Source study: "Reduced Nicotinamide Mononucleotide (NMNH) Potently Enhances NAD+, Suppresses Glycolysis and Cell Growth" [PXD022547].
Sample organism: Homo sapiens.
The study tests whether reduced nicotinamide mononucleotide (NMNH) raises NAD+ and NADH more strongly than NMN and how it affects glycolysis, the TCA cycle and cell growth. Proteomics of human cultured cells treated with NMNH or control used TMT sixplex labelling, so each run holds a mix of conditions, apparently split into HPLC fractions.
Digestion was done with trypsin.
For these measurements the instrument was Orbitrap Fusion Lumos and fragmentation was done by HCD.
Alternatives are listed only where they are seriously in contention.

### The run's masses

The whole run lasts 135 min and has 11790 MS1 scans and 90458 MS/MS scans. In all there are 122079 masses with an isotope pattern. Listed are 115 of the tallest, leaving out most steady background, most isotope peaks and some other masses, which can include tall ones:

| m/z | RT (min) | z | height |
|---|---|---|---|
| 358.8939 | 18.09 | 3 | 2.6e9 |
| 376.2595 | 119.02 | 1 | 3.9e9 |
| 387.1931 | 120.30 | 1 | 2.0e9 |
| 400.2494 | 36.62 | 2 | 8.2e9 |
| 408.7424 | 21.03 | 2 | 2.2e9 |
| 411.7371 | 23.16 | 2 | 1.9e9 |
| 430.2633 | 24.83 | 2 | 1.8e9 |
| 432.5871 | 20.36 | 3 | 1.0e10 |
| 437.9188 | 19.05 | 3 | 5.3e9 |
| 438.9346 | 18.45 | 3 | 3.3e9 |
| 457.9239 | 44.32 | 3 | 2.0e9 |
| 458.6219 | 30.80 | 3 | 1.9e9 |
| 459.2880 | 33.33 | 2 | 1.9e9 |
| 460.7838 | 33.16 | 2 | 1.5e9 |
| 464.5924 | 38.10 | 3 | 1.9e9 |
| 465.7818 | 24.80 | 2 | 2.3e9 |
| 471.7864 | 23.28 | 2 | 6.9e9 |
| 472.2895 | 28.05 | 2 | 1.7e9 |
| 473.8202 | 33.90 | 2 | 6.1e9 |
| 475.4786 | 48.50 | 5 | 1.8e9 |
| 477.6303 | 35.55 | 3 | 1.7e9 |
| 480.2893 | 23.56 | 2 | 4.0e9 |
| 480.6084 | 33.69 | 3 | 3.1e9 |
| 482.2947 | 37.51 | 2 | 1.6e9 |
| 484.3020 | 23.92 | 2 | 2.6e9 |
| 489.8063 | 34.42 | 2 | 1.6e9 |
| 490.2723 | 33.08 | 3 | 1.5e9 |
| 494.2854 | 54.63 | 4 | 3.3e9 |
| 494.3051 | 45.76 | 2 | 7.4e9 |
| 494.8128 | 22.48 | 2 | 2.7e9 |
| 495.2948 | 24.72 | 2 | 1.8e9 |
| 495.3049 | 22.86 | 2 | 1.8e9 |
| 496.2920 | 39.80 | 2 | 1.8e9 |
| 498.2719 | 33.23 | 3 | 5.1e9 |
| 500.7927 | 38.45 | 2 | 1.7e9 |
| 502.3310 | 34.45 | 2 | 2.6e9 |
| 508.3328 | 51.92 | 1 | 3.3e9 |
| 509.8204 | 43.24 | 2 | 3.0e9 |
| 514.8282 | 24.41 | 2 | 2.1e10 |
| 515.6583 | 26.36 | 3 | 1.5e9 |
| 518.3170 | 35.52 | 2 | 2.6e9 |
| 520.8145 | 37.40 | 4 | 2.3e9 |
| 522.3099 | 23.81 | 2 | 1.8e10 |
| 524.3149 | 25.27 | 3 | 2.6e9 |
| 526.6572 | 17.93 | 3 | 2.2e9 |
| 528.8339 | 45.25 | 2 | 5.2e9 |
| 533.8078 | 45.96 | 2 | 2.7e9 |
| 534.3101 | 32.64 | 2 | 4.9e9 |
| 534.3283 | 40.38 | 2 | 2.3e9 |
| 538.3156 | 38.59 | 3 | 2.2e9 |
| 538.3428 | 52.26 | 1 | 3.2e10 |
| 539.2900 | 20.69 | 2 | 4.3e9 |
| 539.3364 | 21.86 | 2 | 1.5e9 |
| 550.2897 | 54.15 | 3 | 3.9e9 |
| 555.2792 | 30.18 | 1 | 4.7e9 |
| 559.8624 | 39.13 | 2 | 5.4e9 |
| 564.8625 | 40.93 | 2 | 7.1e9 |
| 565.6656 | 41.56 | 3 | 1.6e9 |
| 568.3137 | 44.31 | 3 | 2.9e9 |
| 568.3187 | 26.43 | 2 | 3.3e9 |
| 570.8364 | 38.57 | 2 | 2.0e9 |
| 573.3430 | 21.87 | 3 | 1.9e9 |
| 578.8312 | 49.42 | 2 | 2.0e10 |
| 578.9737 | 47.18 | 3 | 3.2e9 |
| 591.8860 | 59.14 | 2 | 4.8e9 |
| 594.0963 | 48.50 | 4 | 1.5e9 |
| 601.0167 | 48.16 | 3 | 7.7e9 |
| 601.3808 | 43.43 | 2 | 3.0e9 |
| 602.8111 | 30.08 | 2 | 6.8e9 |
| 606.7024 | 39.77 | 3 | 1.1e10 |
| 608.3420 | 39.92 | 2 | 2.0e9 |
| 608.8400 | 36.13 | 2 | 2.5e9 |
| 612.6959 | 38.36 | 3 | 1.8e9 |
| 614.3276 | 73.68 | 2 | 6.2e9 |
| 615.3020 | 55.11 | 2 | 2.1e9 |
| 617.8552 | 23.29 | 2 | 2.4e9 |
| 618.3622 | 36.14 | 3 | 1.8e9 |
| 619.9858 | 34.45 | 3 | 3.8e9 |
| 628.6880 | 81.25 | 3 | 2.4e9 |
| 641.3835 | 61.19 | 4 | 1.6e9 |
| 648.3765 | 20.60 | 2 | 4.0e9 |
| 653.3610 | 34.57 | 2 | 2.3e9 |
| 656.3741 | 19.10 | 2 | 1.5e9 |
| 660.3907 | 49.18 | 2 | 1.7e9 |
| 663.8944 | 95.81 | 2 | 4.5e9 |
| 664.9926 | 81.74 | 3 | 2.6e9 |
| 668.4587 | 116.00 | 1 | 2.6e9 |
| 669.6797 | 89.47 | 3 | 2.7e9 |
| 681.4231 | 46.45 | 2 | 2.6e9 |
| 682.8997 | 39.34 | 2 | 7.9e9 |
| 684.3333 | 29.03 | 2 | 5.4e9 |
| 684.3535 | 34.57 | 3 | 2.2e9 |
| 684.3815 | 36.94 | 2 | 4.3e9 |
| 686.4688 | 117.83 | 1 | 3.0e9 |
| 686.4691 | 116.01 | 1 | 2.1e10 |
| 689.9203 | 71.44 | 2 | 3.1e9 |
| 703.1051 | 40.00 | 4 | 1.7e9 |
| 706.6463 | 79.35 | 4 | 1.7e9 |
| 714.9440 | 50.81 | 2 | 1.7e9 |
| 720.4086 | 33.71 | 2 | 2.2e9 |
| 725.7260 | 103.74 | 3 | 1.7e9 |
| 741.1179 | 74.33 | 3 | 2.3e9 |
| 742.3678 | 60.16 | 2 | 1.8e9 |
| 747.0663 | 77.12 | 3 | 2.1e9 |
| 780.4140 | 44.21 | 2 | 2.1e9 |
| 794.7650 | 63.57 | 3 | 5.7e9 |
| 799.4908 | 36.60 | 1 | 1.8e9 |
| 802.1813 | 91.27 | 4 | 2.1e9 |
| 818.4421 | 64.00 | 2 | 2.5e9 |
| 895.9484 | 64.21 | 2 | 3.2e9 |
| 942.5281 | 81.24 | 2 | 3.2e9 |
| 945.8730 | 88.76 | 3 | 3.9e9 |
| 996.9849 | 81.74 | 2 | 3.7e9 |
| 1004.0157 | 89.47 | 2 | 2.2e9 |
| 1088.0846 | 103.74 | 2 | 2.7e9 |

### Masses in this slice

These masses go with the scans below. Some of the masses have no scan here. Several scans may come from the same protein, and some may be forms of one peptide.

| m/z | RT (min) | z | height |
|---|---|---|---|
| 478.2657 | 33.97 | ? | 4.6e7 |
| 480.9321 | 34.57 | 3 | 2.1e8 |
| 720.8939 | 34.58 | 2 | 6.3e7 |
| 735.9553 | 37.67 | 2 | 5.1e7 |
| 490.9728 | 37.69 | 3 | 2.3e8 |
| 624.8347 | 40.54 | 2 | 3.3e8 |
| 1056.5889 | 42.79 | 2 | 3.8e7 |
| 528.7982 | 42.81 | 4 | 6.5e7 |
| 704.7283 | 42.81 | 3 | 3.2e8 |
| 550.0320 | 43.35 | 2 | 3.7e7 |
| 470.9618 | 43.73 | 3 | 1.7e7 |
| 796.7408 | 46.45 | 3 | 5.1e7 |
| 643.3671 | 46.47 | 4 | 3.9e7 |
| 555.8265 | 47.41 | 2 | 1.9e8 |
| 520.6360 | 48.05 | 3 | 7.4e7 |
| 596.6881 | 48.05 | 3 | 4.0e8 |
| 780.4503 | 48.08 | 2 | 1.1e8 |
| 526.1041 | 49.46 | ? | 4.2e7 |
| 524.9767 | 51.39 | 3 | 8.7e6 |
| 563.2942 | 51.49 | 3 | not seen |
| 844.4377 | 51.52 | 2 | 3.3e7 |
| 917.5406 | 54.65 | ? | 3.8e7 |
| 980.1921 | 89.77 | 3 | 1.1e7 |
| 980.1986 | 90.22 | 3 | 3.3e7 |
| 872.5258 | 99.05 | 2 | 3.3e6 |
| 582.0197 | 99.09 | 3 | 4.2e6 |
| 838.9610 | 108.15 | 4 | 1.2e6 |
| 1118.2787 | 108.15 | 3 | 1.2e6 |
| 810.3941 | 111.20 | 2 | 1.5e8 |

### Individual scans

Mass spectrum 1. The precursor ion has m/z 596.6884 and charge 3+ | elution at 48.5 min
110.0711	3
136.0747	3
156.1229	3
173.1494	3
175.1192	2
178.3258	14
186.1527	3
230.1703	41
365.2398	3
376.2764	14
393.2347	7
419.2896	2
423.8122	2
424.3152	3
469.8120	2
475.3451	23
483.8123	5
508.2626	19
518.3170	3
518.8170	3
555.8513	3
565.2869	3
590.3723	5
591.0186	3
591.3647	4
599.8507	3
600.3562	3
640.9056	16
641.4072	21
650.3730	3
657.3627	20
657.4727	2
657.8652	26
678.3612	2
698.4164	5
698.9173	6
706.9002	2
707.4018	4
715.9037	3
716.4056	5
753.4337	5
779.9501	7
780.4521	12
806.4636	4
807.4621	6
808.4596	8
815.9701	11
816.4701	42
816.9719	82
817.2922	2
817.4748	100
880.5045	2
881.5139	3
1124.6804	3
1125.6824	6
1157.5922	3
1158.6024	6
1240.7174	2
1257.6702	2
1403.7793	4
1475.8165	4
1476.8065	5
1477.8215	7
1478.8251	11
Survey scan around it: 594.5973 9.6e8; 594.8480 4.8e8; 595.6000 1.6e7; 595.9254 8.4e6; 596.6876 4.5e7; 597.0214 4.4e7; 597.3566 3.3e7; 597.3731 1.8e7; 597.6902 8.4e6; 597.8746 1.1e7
Candidate: [+229.1629]-YDGLK[+229.1629]YDVK[+229.1629] (confidence 0.99)
Marked peaks: 136.0747 imm(Y); 230.1703 cleaved tag; 365.2398 a1; 376.2764 y1; 393.2347 b1; 475.3451 y2; 508.2626 b2; 518.3170 b5++; 518.8170 b5++ iso1; 555.8513 y5++; 565.2869 b3; 590.3723 y3; 591.0186 precursor-NH3+++; 599.8507 b6++; 600.3562 b6++ iso1; 640.9056 y7++; 641.4072 y7++ iso1; 650.3730 a4; 657.3627 b7++; 657.8652 b7++ iso1; 678.3612 b4; 698.4164 y8++; 698.9173 y8++ iso1; 706.9002 b8++; 707.4018 b8++ iso1; 753.4337 y4

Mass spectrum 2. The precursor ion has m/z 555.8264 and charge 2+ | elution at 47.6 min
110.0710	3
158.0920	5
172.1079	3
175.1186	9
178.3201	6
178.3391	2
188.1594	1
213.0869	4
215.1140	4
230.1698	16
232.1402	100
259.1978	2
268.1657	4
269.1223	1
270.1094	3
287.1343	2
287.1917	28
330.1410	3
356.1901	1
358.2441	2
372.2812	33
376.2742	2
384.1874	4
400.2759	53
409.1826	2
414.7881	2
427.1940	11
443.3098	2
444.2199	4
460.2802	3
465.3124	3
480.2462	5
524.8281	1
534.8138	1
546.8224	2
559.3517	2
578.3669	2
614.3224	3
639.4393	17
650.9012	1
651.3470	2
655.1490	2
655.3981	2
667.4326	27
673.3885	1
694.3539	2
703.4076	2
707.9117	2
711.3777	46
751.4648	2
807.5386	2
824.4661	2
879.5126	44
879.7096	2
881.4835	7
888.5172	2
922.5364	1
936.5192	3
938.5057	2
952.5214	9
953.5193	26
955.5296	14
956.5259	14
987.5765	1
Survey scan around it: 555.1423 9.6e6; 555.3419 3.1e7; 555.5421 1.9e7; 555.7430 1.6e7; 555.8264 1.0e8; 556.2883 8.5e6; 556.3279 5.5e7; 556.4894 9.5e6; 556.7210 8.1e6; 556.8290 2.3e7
Candidate: [+229.1629]-GIPGLPDGR (confidence 0.99)
Marked peaks: 158.0920 y1-NH3; 175.1186 y1; 213.0869 int. PD; 215.1140 y2-NH3; 230.1698 cleaved tag; 232.1402 y2; 259.1978 a1; 268.1657 int. IPG; 270.1094 int. PDG; 287.1917 b1; 330.1410 y3-NH3; 356.1901 y7++; 372.2812 a2; 400.2759 b2; 427.1940 y4-NH3; 444.2199 y4; 480.2462 int. PGLPD; 546.8224 precursor-H2O++; 614.3224 y6; 639.4393 a5; 667.4326 b5; 694.3539 y7-NH3; 711.3777 y7; 824.4661 y8; 879.5126 b7

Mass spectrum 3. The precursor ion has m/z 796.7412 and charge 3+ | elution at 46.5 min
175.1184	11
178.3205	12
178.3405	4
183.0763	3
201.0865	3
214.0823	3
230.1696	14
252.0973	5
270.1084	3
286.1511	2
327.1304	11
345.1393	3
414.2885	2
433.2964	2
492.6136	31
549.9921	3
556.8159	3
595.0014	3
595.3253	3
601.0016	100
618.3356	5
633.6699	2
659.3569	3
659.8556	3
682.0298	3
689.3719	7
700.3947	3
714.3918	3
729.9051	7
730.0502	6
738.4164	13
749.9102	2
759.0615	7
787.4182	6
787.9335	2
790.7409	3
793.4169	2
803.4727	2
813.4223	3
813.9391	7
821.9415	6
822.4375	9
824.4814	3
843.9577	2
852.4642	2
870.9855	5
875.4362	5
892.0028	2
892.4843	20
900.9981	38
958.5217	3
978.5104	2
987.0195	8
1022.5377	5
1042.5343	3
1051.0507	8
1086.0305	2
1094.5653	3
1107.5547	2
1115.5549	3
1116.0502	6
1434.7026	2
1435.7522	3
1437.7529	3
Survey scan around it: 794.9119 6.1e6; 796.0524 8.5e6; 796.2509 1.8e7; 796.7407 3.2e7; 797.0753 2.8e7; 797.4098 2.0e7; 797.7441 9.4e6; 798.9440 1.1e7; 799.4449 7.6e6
Candidate: [+42.0106]-ASSGAGDPLDSK[+229.1629]RGEAPFAQR (confidence 0.99)
Marked peaks: 175.1184 y1; 183.0763 b2-H2O; 201.0865 b2; 230.1696 cleaved tag; 270.1084 b3-H2O; 286.1511 y2-NH3; 327.1304 b4-H2O; 345.1393 b4; 618.3356 y5; 689.3719 y6; 729.9051 y11-NH3++; 730.0502 y19+++; 738.4164 y11++; 759.0615 y20+++; 787.4182 y12-NH3++; 790.7409 precursor-H2O+++; 843.9577 y13-NH3++; 852.4642 y13++; 875.4362 y8; 892.4843 y14-NH3++; 900.9981 y14++; 978.5104 y16-NH3++; 987.0195 y16++; 1022.5377 y17++; 1042.5343 y18-NH3++; 1051.0507 y18++; 1094.5653 y19++; 1107.5547 b20++

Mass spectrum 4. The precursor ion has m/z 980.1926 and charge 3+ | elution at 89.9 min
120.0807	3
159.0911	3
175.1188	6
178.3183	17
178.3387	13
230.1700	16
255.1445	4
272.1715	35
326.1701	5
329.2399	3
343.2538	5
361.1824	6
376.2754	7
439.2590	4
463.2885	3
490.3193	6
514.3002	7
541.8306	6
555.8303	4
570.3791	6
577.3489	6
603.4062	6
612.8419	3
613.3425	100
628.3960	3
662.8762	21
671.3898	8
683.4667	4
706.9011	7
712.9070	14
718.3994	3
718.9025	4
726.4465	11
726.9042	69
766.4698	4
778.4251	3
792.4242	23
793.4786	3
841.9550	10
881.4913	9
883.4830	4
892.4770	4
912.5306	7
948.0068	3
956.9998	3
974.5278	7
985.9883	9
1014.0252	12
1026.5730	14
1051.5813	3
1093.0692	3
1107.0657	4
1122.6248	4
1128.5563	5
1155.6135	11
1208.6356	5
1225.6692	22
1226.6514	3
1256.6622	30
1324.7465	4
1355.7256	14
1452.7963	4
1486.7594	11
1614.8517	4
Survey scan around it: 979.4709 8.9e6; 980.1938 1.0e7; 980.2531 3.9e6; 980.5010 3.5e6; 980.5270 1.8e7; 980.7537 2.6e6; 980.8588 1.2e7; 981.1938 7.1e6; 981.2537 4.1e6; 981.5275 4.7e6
Candidate: [+229.1629]-LREPLSGQDVQMVTENWLVLEPR (confidence 0.99)
Marked peaks: 159.0911 imm(W); 175.1188 y1; 230.1700 cleaved tag; 255.1445 y2-NH3; 272.1715 y2; 343.2538 b1; 463.2885 b6++; 514.3002 y4; 555.8303 b8++; 613.3425 b9++; 628.3960 b3; 662.8762 b10++; 718.3994 b11-NH3++; 718.9025 b11-NH3++ iso1; 726.4465 y6; 726.9042 b11++; 792.4242 b12++; 841.9550 b13++; 883.4830 b14-H2O++; 892.4770 b14++; 912.5306 y7; 948.0068 b15-H2O++; 956.9998 b15++; 974.5278 precursor-NH3+++; 1014.0252 b16++; 1026.5730 y8; 1107.0657 b17++; 1155.6135 y9; 1208.6356 b9-NH3; 1225.6692 b9; 1256.6622 y10; 1324.7465 b10; 1355.7256 y11; 1452.7963 b11; 1486.7594 y12; 1614.8517 y13

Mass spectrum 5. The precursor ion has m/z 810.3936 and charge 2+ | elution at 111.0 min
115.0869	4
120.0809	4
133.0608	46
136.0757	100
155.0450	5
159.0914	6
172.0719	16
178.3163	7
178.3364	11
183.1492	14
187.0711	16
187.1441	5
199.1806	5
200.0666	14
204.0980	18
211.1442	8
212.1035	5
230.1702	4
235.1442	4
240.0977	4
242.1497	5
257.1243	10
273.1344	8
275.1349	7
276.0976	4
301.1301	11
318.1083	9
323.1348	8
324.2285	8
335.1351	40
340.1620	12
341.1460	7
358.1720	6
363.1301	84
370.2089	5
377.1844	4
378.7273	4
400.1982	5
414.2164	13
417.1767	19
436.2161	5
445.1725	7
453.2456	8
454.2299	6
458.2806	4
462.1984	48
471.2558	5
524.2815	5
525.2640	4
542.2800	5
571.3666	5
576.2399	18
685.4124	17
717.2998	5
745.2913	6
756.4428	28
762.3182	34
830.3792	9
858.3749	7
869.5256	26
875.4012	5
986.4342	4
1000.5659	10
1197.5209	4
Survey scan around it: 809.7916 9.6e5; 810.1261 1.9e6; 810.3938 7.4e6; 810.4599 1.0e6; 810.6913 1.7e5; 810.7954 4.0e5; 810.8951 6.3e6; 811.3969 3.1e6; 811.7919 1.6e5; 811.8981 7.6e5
Candidate: no peptide assigned

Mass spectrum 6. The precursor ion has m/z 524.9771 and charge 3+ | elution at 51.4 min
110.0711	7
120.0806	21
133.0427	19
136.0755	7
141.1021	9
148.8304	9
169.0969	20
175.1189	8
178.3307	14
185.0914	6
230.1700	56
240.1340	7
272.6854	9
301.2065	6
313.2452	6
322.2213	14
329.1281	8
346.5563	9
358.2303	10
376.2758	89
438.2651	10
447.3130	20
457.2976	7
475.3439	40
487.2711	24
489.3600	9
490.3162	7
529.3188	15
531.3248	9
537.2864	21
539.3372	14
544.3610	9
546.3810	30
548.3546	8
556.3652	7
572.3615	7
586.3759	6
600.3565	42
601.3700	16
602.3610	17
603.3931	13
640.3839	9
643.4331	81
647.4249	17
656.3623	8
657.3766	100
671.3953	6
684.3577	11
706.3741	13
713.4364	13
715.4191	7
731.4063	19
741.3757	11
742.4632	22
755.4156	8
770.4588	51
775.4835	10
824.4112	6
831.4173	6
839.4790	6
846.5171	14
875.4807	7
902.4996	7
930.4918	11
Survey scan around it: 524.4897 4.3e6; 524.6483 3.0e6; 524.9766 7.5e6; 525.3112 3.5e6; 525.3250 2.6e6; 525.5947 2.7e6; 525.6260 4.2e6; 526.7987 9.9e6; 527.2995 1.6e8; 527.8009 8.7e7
Candidate: [+229.1629]-QELGIC[+57.0215]PAVK[+229.1629] (confidence 0.99)
Marked peaks: 133.0427 imm(C(cam)); 141.1021 int. PA-CO; 169.0969 int. PA; 230.1700 cleaved tag; 322.2213 y4++; 329.1281 int. C[+57.0215]PA; 358.2303 b1; 376.2758 y1; 475.3439 y2; 487.2711 b2; 546.3810 y3; 572.3615 a3; 600.3565 b3; 643.4331 y4; 657.3766 b4; 742.4632 a5; 770.4588 b5; 902.4996 a6; 930.4918 b6

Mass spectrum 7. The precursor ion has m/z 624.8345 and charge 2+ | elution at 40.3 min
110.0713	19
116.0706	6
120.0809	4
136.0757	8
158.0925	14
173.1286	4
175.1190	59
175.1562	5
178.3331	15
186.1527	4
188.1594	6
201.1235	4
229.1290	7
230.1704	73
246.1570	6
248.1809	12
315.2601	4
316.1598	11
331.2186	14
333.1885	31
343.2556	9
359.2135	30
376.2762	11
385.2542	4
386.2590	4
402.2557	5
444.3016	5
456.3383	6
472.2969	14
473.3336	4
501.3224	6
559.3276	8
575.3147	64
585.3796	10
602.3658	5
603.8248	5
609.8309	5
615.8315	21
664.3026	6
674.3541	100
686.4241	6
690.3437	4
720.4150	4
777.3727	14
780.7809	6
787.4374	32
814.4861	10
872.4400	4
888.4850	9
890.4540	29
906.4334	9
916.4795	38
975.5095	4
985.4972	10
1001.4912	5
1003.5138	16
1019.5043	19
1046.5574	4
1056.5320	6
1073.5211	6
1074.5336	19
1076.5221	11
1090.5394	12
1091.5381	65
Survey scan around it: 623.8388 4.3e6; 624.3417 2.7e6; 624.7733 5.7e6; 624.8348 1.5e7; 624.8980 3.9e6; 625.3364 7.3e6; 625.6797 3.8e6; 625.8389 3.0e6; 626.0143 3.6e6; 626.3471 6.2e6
Candidate: [+229.1629]-ELSDLESAR (confidence 0.99)
Marked peaks: 158.0925 y1-NH3; 173.1286 int. LS-CO; 175.1190 y1; 201.1235 int. LS; 229.1290 y2-NH3; 230.1704 cleaved tag; 246.1570 y2; 316.1598 y3-NH3; 331.2186 a1; 333.1885 y3; 359.2135 b1; 444.3016 a2; 472.2969 b2; 559.3276 b3; 575.3147 y5; 615.8315 precursor-H2O++; 674.3541 b4; 690.3437 y6; 777.3727 y7; 787.4374 b5; 872.4400 y8-H2O; 888.4850 a6; 890.4540 y8; 916.4795 b6; 985.4972 b7-H2O; 1003.5138 b7; 1056.5320 b8-H2O

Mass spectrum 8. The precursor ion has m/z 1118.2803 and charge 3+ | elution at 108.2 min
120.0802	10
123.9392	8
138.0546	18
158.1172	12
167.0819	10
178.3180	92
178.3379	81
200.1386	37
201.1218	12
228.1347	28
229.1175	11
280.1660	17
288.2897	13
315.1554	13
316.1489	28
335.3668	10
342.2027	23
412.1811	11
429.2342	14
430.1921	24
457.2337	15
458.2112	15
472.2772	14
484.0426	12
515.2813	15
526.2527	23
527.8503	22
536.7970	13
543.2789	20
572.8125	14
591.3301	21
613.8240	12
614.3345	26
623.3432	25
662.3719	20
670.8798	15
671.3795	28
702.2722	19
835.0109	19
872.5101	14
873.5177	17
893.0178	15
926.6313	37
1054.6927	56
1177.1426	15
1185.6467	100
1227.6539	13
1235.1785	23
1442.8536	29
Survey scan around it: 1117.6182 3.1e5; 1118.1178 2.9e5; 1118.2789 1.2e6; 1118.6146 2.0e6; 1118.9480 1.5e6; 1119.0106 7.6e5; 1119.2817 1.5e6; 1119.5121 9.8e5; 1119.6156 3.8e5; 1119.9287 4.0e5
Candidate: NLSDLIDLVPSLC[+57.0215]EDLLSSVDQPLK[+229.1629]IAR (confidence 0.90)
Marked peaks: 200.1386 a2; 228.1347 b2; 316.1489 int. LSD; 342.2027 int. DLI; 412.1811 b4-H2O; 429.2342 int. LSDL; 430.1921 b4; 515.2813 a5; 526.2527 b5-NH3; 527.8503 y7++; 543.2789 b5; 702.2722 int. PSLC[+57.0215]ED; 835.0109 y13++; 926.6313 y6; 1054.6927 y7; 1177.1426 y19-NH3++; 1185.6467 y19++; 1235.1785 y20++; 1442.8536 y11

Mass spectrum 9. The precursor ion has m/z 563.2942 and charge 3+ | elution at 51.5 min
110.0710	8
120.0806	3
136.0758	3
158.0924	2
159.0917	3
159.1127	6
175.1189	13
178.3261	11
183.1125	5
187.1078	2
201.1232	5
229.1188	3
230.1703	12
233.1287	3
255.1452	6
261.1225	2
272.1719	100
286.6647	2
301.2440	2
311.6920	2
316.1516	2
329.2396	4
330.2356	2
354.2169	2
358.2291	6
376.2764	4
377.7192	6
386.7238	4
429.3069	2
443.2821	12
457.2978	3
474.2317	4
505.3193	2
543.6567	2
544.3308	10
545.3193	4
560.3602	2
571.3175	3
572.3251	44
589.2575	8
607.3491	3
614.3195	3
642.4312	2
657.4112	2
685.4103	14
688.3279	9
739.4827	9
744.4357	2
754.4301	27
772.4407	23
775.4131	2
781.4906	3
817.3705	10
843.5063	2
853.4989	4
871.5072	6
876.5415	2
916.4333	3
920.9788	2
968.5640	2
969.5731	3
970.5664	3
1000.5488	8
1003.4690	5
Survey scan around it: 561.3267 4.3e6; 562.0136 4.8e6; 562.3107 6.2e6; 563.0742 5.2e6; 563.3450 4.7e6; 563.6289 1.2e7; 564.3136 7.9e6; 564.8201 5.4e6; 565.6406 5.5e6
Candidate: [+229.1629]-VNEISVEVDSDPR (confidence 0.99)
Marked peaks: 158.0924 y1-NH3; 159.1127 int. SV-CO; 175.1189 y1; 183.1125 int. IS-H2O; 187.1078 int. SV; 201.1232 int. IS; 229.1188 int. VE; 230.1703 cleaved tag; 255.1452 y2-NH3; 272.1719 y2; 301.2440 a1; 316.1516 int. SVE; 329.2396 b1; 443.2821 b2; 474.2317 y4; 544.3308 a3; 572.3251 b3; 589.2575 y5; 657.4112 a4; 685.4103 b4; 688.3279 y6; 754.4301 b5-H2O; 772.4407 b5; 817.3705 y7; 853.4989 b6-H2O; 871.5072 b6; 916.4333 y8; 1000.5488 b7; 1003.4690 y9

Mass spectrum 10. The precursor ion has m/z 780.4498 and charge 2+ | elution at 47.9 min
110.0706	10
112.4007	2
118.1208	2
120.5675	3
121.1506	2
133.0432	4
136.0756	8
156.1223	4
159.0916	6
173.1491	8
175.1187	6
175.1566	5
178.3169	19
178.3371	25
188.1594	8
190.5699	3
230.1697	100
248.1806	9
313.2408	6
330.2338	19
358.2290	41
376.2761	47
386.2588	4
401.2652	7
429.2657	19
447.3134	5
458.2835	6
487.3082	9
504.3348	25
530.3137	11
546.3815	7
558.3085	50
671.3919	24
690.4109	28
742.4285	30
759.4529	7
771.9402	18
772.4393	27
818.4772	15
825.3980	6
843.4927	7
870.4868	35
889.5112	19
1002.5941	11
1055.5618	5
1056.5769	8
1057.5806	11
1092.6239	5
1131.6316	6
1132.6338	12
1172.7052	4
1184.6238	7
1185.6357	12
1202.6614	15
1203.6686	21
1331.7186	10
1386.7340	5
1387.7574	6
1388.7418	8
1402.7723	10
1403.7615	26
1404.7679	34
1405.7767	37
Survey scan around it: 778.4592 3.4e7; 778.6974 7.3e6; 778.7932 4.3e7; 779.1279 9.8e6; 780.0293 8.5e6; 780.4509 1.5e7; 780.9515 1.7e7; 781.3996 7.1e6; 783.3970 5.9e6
Candidate: [+229.1629]-QAELAQWQK[+229.1629] (confidence 0.99)
Marked peaks: 159.0916 imm(W); 230.1697 cleaved tag; 330.2338 a1; 358.2290 b1; 376.2761 y1; 429.2657 b2; 487.3082 y2-NH3; 504.3348 y2; 530.3137 a3; 558.3085 b3; 671.3919 b4; 690.4109 y3; 742.4285 b5; 771.9402 precursor-NH3++; 772.4393 precursor-NH3++ iso1; 818.4772 y4; 870.4868 b6; 889.5112 y5; 1002.5941 y6; 1056.5769 b7; 1131.6316 y7; 1184.6238 b8; 1185.6357 y8-NH3; 1202.6614 y8; 1203.6686 y8 iso1

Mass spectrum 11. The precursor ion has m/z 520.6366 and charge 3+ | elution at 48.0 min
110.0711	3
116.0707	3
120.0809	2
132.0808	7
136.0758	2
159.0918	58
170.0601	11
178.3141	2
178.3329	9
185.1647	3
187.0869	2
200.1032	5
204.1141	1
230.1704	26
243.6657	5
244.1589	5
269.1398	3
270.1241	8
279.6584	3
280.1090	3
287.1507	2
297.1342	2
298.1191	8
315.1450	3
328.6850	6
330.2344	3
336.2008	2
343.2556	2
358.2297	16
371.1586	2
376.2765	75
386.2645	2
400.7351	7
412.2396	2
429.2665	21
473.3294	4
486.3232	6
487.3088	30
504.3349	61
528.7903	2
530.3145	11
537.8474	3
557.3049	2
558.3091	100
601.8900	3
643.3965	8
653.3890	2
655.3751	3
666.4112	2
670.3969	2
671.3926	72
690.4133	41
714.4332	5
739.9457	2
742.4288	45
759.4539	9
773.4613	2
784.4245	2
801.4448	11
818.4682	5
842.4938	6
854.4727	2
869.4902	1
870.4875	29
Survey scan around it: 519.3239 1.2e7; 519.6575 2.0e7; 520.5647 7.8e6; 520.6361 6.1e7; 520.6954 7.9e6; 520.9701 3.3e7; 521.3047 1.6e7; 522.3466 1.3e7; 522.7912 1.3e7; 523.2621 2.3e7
The same neutral mass as scan 10, in a different charge state and at about the same time. Recurring here: that scan's b3, b4, b5, b6, y1, y2, y3 and y4.
Candidate: [+229.1629]-QAELAQWQK[+229.1629] (confidence 0.99)
Marked peaks: 159.0918 imm(W); 200.1032 int. AQ; 230.1704 cleaved tag; 244.1589 y2-NH3++; 287.1507 int. QW-CO; 315.1450 int. QW; 330.2344 a1; 358.2297 b1; 376.2765 y1; 412.2396 b2-NH3; 429.2665 b2; 486.3232 y2-H2O; 487.3088 y2-NH3; 504.3349 y2; 530.3145 a3; 558.3091 b3; 643.3965 a4; 653.3890 b4-H2O; 671.3926 b4; 690.4133 y3; 714.4332 a5; 742.4288 b5; 801.4448 y4-NH3; 818.4682 y4; 842.4938 a6; 870.4875 b6

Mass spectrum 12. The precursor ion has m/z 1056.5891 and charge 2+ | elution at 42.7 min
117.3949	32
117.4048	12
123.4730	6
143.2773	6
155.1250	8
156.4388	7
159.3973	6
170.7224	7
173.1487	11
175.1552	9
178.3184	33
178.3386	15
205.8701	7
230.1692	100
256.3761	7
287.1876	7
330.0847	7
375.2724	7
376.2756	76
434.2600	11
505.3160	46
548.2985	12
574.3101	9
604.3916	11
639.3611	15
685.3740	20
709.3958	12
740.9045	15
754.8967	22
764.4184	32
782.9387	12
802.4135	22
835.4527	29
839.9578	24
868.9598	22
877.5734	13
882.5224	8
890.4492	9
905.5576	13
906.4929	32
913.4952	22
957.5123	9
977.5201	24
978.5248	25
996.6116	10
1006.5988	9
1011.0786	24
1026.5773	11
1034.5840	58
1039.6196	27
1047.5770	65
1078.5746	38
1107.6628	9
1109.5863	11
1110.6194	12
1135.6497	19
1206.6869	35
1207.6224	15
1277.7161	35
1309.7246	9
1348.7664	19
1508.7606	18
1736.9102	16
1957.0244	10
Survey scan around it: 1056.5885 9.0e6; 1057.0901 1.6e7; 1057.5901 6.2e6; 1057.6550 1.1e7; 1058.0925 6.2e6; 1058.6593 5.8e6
Candidate: [+229.1629]-GFNK[+229.1629]ETAAAC[+57.0215]VEK[+229.1629] (confidence 0.99)
Marked peaks: 230.1692 cleaved tag; 287.1876 b1; 376.2756 y1; 434.2600 b2; 505.3160 y2; 548.2985 b3; 604.3916 y3; 639.3611 b8++; 754.8967 b10++; 764.4184 y4; 782.9387 y10++; 835.4527 y5; 839.9578 y11++; 868.9598 b12++; 905.5576 b4; 906.4929 y6; 913.4952 y12++; 977.5201 y7; 978.5248 y7 iso1; 1034.5840 b5; 1047.5770 precursor-H2O++; 1078.5746 y8; 1135.6497 b6; 1206.6869 b7; 1207.6224 y9; 1277.7161 b8; 1348.7664 b9; 1736.9102 b12

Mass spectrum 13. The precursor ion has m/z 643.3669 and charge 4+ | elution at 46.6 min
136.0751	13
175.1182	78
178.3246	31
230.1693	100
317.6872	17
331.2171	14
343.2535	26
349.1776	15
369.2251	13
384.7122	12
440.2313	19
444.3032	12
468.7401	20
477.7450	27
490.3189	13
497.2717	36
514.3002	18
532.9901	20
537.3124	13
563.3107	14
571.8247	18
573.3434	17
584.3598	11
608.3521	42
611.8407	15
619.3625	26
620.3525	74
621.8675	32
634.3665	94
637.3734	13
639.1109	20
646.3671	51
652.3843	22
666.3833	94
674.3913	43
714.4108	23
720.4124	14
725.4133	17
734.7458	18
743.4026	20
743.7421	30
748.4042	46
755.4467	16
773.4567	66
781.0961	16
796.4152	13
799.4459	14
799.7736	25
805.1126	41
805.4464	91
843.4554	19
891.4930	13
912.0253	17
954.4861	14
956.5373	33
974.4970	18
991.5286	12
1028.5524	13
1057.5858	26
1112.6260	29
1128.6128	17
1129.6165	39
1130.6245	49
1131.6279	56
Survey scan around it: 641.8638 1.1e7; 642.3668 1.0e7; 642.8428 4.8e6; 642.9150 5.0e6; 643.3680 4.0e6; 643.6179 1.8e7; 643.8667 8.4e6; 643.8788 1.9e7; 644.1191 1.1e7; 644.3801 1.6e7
Candidate: [+229.1629]-LFEEPEK[+229.1629]PPPTGRPPAPPR (confidence 0.99)
Marked peaks: 175.1182 y1; 230.1693 cleaved tag; 317.6872 y6++; 343.2535 b1; 369.2251 y3; 490.3189 b2; 532.9901 y13+++; 537.3124 y5; 563.3107 y11-NH3++; 571.8247 y11++; 584.3598 int. PEK[+229.1629]; 608.3521 y15+++; 611.8407 y12-NH3++; 619.3625 b3; 620.3525 y12++; 634.3665 y6; 639.1109 precursor-NH3++++; 646.3671 b13+++; 666.3833 b7++; 720.4124 a4; 734.7458 b16+++; 743.4026 y18+++; 743.7421 y18+++ iso1; 748.4042 b4; 799.4459 b18+++; 799.7736 b18+++ iso1; 912.0253 y15++; 974.4970 b6; 1028.5524 y10-NH3; 1057.5858 b15-NH3++
Likely interfering peptide: [+229.1629]-TLETVPLER/2 at m/z 643.88, with 444.3032 b2; 514.3002 y4; 573.3434 b3; 674.3913 b4; 714.4108 y6; 773.4567 b5; 843.4554 y7; 956.5373 y8

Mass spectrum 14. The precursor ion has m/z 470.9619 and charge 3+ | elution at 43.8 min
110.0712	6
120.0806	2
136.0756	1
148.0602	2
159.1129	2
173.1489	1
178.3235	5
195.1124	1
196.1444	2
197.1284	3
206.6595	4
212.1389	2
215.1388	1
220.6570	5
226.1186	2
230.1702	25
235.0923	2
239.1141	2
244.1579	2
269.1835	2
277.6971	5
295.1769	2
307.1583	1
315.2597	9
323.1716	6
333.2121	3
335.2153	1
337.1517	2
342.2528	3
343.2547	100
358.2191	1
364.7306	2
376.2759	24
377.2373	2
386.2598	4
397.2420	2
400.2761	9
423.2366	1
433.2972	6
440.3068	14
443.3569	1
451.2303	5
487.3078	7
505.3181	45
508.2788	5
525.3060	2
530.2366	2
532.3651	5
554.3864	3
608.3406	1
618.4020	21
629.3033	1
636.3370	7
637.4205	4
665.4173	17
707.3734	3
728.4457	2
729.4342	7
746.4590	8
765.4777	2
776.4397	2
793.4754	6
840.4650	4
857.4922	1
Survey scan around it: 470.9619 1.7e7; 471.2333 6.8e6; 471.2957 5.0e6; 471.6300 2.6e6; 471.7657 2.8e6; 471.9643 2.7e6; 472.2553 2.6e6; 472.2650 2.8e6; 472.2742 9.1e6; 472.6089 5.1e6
Candidate: [+229.1629]-LPPQQIEK[+229.1629] (confidence 0.99)
Marked peaks: 195.1124 int. PP; 226.1186 int. PQ; 230.1702 cleaved tag; 244.1579 y2-H2O++; 315.2597 a1; 323.1716 int. PPQ; 343.2547 b1; 364.7306 y4-H2O++; 376.2759 y1; 440.3068 b2; 451.2303 int. PPQQ; 487.3078 y2-H2O; 505.3181 y2; 618.4020 y3; 637.4205 a4; 665.4173 b4; 728.4457 y4-H2O; 729.4342 y4-NH3; 746.4590 y4; 765.4777 a5; 793.4754 b5; 857.4922 y5-NH3

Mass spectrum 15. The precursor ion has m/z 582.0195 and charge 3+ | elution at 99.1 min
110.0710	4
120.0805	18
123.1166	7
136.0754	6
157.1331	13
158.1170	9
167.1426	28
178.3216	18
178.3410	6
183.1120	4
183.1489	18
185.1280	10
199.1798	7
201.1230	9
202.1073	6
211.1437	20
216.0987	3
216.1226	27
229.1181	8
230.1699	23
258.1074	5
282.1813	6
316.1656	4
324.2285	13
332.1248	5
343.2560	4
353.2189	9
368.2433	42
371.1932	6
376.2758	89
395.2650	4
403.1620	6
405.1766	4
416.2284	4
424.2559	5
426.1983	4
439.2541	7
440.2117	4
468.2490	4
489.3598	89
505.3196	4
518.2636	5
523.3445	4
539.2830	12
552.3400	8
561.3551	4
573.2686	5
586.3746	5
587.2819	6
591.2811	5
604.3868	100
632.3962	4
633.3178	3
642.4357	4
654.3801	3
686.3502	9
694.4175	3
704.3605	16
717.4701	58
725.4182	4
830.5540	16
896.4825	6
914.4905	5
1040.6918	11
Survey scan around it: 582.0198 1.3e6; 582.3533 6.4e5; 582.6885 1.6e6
Candidate: LAADFSVPLIIDIK[+229.1629] (confidence 0.99)
Marked peaks: 120.0805 imm(F); 157.1331 a2; 183.1489 int. PL-CO; 185.1280 b2; 201.1230 int. ID-CO; 211.1437 int. PL; 229.1181 int. ID; 230.1699 cleaved tag; 258.1074 int. AAD; 324.2285 int. PLI; 371.1932 b4; 376.2758 y1; 405.1766 int. AADF; 489.3598 y2; 518.2636 b5; 552.3400 int. PLIID; 586.3746 y3-H2O; 587.2819 b6-H2O; 604.3868 y3; 686.3502 b7-H2O; 704.3605 b7; 717.4701 y4; 830.5540 y5; 896.4825 b9-H2O; 914.4905 b9; 1040.6918 y7

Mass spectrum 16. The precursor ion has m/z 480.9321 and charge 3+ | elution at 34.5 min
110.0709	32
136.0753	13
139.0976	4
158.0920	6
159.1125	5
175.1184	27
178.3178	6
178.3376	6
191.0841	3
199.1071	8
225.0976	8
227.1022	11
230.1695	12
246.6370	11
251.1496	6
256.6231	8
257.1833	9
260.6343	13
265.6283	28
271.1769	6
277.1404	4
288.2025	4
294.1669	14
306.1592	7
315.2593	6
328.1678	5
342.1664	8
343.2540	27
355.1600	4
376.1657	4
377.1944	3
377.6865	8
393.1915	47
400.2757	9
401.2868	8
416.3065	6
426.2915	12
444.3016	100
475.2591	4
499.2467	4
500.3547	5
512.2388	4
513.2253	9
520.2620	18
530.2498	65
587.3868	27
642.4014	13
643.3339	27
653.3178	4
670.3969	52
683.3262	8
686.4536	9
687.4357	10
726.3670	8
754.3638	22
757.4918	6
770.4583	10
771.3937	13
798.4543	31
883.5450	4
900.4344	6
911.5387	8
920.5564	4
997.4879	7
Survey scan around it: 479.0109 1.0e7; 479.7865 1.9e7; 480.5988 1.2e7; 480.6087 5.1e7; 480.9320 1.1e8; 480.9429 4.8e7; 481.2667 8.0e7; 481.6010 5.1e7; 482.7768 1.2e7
Candidate: [+229.1629]-LTPEQLHSMR (confidence 0.99)
Marked peaks: 110.0709 imm(H); 158.0920 y1-NH3; 175.1184 y1; 199.1071 int. TP; 225.0976 int. HS; 227.1022 int. PE; 230.1695 cleaved tag; 251.1496 int. LH; 256.6231 y4-H2O++; 265.6283 y4++; 306.1592 y2; 315.2593 a1; 343.2540 b1; 355.1600 int. PEQ; 376.1657 y3-NH3; 377.1944 y6-H2O++; 377.6865 y6-NH3++; 393.1915 y3; 416.3065 a2; 426.2915 b2-H2O; 444.3016 b2; 475.2591 precursor-NH3+++; 499.2467 y8++; 512.2388 y4-H2O; 513.2253 y4-NH3; 530.2498 y4; 642.4014 a4; 643.3339 y5; 670.3969 b4; 754.3638 y6-NH3; 770.4583 a5; 771.3937 y6; 798.4543 b5; 883.5450 a6; 900.4344 y7; 911.5387 b6; 997.4879 y8

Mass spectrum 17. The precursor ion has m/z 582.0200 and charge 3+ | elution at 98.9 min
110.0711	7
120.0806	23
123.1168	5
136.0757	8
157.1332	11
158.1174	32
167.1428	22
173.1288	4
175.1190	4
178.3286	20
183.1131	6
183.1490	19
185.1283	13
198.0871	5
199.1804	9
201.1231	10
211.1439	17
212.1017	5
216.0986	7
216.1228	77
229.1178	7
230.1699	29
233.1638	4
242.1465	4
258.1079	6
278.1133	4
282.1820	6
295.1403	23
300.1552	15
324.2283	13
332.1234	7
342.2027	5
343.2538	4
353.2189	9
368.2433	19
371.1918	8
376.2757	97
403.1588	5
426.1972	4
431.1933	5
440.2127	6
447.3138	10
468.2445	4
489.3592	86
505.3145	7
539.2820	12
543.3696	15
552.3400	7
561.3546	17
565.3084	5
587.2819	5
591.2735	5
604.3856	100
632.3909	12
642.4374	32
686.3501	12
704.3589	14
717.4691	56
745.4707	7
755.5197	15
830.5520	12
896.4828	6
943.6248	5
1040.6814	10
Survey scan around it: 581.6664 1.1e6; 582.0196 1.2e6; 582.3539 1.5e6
The same precursor as scan 15 and at about the same time. Recurring here: scan 15's b4, b7, y1, y2, y3, y4, y5 and y7.
Candidate: LAADFSVPLIIDIK[+229.1629] (confidence 0.99)
Marked peaks: 120.0806 imm(F); 157.1332 a2; 183.1490 int. PL-CO; 185.1283 b2; 201.1231 int. ID-CO; 211.1439 int. PL; 229.1178 int. ID; 230.1699 cleaved tag; 258.1079 int. AAD; 324.2283 int. PLI; 342.2027 int. IID; 371.1918 b4; 376.2757 y1; 489.3592 y2; 552.3400 int. PLIID; 587.2819 b6-H2O; 604.3856 y3; 686.3501 b7-H2O; 704.3589 b7; 717.4691 y4; 830.5520 y5; 896.4828 b9-H2O; 1040.6814 y7

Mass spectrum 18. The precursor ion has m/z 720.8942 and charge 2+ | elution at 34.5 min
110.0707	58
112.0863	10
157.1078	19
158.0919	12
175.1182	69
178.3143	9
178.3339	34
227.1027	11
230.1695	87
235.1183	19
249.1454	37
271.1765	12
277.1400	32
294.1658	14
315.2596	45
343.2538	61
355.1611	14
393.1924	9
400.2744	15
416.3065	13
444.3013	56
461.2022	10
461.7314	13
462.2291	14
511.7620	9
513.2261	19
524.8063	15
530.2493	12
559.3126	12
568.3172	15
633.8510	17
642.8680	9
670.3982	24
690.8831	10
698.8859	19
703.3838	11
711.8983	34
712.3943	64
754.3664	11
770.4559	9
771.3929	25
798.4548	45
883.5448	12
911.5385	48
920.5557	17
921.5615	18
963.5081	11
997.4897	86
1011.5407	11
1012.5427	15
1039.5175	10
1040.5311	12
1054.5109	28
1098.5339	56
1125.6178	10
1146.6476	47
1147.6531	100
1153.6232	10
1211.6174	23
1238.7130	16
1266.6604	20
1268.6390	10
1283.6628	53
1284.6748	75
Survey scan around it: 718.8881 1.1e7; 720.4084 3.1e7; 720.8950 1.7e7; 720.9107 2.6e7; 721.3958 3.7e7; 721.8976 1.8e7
Same neutral mass as scan 16, at another charge and at about the same time. The peaks in common include scan 16's b4, b5, b6, y1, y3, y4, y6 and y8.
Candidate: [+229.1629]-LTPEQLHSMR (confidence 0.99)
Marked peaks: 110.0707 imm(H); 112.0863 imm(R-NH3); 157.1078 y1-H2O; 158.0919 y1-NH3; 175.1182 y1; 227.1027 int. PE; 230.1695 cleaved tag; 315.2596 a1; 343.2538 b1; 355.1611 int. PEQ; 393.1924 y3; 416.3065 a2; 444.3013 b2; 513.2261 y4-NH3; 524.8063 b7++; 530.2493 y4; 559.3126 b8-H2O++; 568.3172 b8++; 670.3982 b4; 711.8983 precursor-H2O++; 754.3664 y6-NH3; 770.4559 a5; 771.3929 y6; 798.4548 b5; 883.5448 a6; 911.5385 b6; 997.4897 y8; 1098.5339 y9; 1266.6604 b9

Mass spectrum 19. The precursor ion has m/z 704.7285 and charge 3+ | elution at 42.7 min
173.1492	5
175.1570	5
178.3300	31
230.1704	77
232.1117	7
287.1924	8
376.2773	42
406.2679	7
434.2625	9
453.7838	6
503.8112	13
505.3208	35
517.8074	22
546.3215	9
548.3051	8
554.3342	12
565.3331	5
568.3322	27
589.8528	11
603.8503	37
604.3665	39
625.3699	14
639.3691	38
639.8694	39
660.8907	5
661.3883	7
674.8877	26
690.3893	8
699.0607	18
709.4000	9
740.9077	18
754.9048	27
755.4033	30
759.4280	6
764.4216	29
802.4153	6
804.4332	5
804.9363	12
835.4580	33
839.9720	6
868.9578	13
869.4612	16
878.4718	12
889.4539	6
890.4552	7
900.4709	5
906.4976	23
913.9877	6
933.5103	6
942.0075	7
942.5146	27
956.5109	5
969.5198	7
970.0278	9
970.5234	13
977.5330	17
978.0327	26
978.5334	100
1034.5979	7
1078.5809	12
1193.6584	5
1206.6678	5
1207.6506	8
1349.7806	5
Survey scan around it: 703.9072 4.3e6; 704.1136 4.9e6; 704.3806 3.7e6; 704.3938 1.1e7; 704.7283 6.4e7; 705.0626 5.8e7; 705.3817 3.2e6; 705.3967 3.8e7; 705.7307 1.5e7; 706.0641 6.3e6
The same neutral mass as scan 12, in a different charge state and at about the same time. Shared peaks include that scan's y1, y2, y4, y5, y6, y7, y8 and y11++.
Candidate: [+229.1629]-GFNK[+229.1629]ETAAAC[+57.0215]VEK[+229.1629] (confidence 0.99)
Marked peaks: 230.1704 cleaved tag; 287.1924 b1; 376.2773 y1; 406.2679 a2; 434.2625 b2; 505.3208 y2; 517.8074 b5++; 548.3051 b3; 568.3322 b6++; 603.8503 b7++; 639.3691 b8++; 639.8694 b8++ iso1; 674.8877 b9++; 699.0607 precursor-NH3+++; 754.9048 b10++; 755.4033 b10++ iso1; 764.4216 y4; 804.4332 b11++; 835.4580 y5; 839.9720 y11++; 868.9578 b12++; 869.4612 b12++ iso1; 906.4976 y6; 977.5330 y7; 1078.5809 y8

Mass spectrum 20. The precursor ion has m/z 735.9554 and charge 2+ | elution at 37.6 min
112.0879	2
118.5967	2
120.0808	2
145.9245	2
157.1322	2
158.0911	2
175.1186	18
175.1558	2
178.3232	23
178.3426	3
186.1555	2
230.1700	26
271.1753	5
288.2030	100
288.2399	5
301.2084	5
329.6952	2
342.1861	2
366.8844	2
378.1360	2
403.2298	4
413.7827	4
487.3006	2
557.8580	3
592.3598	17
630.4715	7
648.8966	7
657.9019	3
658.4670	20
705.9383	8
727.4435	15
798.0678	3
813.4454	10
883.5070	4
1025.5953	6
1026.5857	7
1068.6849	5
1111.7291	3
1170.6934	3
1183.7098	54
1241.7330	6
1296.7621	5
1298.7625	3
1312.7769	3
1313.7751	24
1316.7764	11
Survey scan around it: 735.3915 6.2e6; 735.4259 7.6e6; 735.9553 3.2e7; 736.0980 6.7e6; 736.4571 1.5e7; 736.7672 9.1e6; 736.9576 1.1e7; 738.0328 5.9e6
Candidate: [+229.1629]-AK[+229.1629]PALEDLR (confidence 0.99)
Marked peaks: 112.0879 imm(R-NH3); 158.0911 y1-NH3; 175.1186 y1; 230.1700 cleaved tag; 271.1753 y2-NH3; 288.2030 y2; 301.2084 b1; 403.2298 y3; 413.7827 b4++; 592.3598 b7++; 630.4715 a2; 648.8966 b8++; 658.4670 b2; 727.4435 precursor-NH3++; 813.4454 y7; 1068.6849 b6; 1170.6934 y8; 1183.7098 b7

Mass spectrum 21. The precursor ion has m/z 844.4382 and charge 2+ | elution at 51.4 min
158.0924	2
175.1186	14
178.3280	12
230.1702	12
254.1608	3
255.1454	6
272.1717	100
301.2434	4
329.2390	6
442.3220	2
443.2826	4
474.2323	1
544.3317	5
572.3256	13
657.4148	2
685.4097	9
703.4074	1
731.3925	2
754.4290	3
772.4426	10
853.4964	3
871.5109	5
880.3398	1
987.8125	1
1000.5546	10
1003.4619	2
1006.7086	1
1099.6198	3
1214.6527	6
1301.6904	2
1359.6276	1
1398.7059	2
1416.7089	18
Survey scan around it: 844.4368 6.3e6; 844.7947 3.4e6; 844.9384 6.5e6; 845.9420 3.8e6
The same neutral mass as scan 9, at another charge and at about the same time. Recurring here: scan 9's b4, b5, b6, b7, y1, y2, y4 and y9.
Candidate: [+229.1629]-VNEISVEVDSDPR (confidence 0.99)
Marked peaks: 158.0924 y1-NH3; 175.1186 y1; 230.1702 cleaved tag; 254.1608 y2-H2O; 255.1454 y2-NH3; 272.1717 y2; 301.2434 a1; 329.2390 b1; 443.2826 b2; 474.2323 y4; 544.3317 a3; 572.3256 b3; 657.4148 a4; 685.4097 b4; 754.4290 b5-H2O; 772.4426 b5; 853.4964 b6-H2O; 871.5109 b6; 1000.5546 b7; 1003.4619 y9; 1099.6198 b8; 1214.6527 b9; 1301.6904 b10; 1398.7059 b11-H2O; 1416.7089 b11

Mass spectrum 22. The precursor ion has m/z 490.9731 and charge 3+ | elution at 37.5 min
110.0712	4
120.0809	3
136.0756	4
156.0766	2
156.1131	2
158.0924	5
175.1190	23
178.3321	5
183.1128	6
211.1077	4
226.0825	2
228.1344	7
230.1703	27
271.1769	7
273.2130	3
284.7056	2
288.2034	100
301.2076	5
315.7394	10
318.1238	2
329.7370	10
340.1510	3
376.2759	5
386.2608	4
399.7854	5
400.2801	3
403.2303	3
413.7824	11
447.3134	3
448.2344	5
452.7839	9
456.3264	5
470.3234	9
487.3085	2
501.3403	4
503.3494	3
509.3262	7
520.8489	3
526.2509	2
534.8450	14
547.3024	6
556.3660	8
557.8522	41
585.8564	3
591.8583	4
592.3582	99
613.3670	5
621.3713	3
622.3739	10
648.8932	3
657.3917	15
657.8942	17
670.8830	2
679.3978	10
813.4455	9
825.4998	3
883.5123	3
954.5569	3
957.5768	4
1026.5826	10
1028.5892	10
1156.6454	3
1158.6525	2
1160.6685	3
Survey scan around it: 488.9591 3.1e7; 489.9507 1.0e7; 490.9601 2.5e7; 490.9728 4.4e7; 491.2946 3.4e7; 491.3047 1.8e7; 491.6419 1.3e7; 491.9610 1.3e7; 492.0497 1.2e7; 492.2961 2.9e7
The same neutral mass as scan 20, at another charge and at about the same time. The peaks in common include that scan's b1, b4++, b7++, y1, y2, y3 and y7.
Candidate: [+229.1629]-AK[+229.1629]PALEDLR (confidence 0.99)
Marked peaks: 158.0924 y1-NH3; 175.1190 y1; 230.1703 cleaved tag; 271.1769 y2-NH3; 273.2130 a1; 288.2034 y2; 301.2076 b1; 329.7370 b2++; 403.2303 y3; 413.7824 b4++; 470.3234 b5++; 526.2509 int. PALED; 534.8450 b6++; 585.8564 y8++; 592.3582 b7++; 813.4455 y7

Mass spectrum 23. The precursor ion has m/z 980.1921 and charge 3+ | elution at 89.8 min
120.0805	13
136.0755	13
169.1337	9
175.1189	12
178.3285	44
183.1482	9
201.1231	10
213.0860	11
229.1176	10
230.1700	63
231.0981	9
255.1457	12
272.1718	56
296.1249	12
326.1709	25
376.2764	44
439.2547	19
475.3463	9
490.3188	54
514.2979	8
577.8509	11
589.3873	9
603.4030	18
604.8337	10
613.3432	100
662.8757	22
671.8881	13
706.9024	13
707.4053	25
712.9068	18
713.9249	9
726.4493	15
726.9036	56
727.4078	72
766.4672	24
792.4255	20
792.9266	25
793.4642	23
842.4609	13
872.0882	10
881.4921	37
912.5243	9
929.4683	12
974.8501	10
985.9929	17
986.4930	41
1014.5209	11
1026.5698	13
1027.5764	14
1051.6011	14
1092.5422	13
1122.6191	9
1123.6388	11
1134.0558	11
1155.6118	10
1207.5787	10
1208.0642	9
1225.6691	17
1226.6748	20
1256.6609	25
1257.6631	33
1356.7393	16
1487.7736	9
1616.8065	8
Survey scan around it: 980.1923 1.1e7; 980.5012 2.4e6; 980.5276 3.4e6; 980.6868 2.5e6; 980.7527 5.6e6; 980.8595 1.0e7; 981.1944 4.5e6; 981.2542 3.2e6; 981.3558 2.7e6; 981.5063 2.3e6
Same precursor as scan 4 and at about the same time. Shared peaks include that scan's y1, y2, y4, y6, y7, y8, y9 and y10.
Candidate: [+229.1629]-LREPLSGQDVQMVTENWLVLEPR (confidence 0.99)
Marked peaks: 175.1189 y1; 230.1700 cleaved tag; 255.1457 y2-NH3; 272.1718 y2; 439.2547 int. VLEP; 514.2979 y4; 604.8337 b9-NH3++; 613.3432 b9++; 662.8757 b10++; 726.4493 y6; 726.9036 b11++; 727.4078 b11++ iso1; 792.4255 b12++; 792.9266 b12++ iso1; 912.5243 y7; 1026.5698 y8; 1027.5764 y8 iso1; 1155.6118 y9; 1225.6691 b9; 1226.6748 b9 iso1; 1256.6609 y10; 1257.6631 y10 iso1

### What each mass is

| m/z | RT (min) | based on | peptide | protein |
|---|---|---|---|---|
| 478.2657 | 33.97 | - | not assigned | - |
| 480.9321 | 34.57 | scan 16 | [+229.1629]-LTPEQLHSMR | COA3 |
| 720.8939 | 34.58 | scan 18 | [+229.1629]-LTPEQLHSMR | COA3 |
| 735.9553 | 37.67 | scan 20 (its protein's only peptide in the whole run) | [+229.1629]-AK[+229.1629]PALEDLR | APOA1 (rests on one peptide) |
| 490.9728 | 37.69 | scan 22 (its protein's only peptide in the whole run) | [+229.1629]-AK[+229.1629]PALEDLR | APOA1 (rests on one peptide) |
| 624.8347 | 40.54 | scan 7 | [+229.1629]-ELSDLESAR | CAD |
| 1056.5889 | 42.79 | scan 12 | [+229.1629]-GFNK[+229.1629]ETAAAC[+57.0215]VEK[+229.1629] | TSN |
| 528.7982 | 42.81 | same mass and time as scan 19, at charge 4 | [+229.1629]-GFNK[+229.1629]ETAAAC[+57.0215]VEK[+229.1629] | TSN |
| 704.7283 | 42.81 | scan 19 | [+229.1629]-GFNK[+229.1629]ETAAAC[+57.0215]VEK[+229.1629] | TSN |
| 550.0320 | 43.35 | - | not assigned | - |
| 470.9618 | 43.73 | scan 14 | [+229.1629]-LPPQQIEK[+229.1629] | CAPZB |
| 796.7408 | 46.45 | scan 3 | [+42.0106]-ASSGAGDPLDSK[+229.1629]RGEAPFAQR | COA3 |
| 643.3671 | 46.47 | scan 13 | [+229.1629]-LFEEPEK[+229.1629]PPPTGRPPAPPR | INPPL1 |
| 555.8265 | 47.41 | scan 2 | [+229.1629]-GIPGLPDGR | CAD |
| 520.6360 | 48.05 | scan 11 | [+229.1629]-QAELAQWQK[+229.1629] | COA3 |
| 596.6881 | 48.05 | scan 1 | [+229.1629]-YDGLK[+229.1629]YDVK[+229.1629] | TSN |
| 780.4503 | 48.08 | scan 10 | [+229.1629]-QAELAQWQK[+229.1629] | COA3 |
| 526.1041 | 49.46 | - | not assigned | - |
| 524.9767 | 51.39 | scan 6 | [+229.1629]-QELGIC[+57.0215]PAVK[+229.1629] | CAD |
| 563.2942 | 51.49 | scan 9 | [+229.1629]-VNEISVEVDSDPR | CAD |
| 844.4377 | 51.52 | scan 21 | [+229.1629]-VNEISVEVDSDPR | CAD |
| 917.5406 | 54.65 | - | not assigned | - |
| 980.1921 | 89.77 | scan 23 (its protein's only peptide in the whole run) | [+229.1629]-LREPLSGQDVQMVTENWLVLEPR | CC2D1B (rests on one peptide) |
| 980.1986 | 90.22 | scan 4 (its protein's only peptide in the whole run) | [+229.1629]-LREPLSGQDVQMVTENWLVLEPR | CC2D1B (rests on one peptide) |
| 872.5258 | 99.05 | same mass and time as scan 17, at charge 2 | LAADFSVPLIIDIK[+229.1629] | CAD |
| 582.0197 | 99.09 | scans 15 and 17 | LAADFSVPLIIDIK[+229.1629] | CAD |
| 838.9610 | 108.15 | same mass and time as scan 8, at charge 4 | NLSDLIDLVPSLC[+57.0215]EDLLSSVDQPLK[+229.1629]IAR | CAPZB |
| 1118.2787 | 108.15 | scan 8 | NLSDLIDLVPSLC[+57.0215]EDLLSSVDQPLK[+229.1629]IAR | CAPZB |
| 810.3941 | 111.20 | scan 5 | not assigned | - |

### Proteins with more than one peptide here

- Scans 1, 12 and 19: 2 peptides of Translin (TSN, Q15631). These scans cover residues 195-203 and 216-228 of its 228 residues.
- Scans 2, 6, 7, 9, 15, 17 and 21: 5 peptides of Multifunctional protein CAD (CAD, P27708). These scans cover residues 892-901, 1067-1075, 1418-1431, 1840-1848 and 2188-2200 of its 2225 residues.
- Scans 3, 10, 11, 16 and 18: 3 peptides of Cytochrome c oxidase assembly factor 3 homolog, mitochondrial (COA3, Q9Y2R0). These scans cover residues 2-22 and 30-48 of its 106 residues.
- Scans 8 and 14: 2 peptides of F-actin-capping protein subunit beta (CAPZB, P47756). These scans cover residues 16-51 of its 272 residues.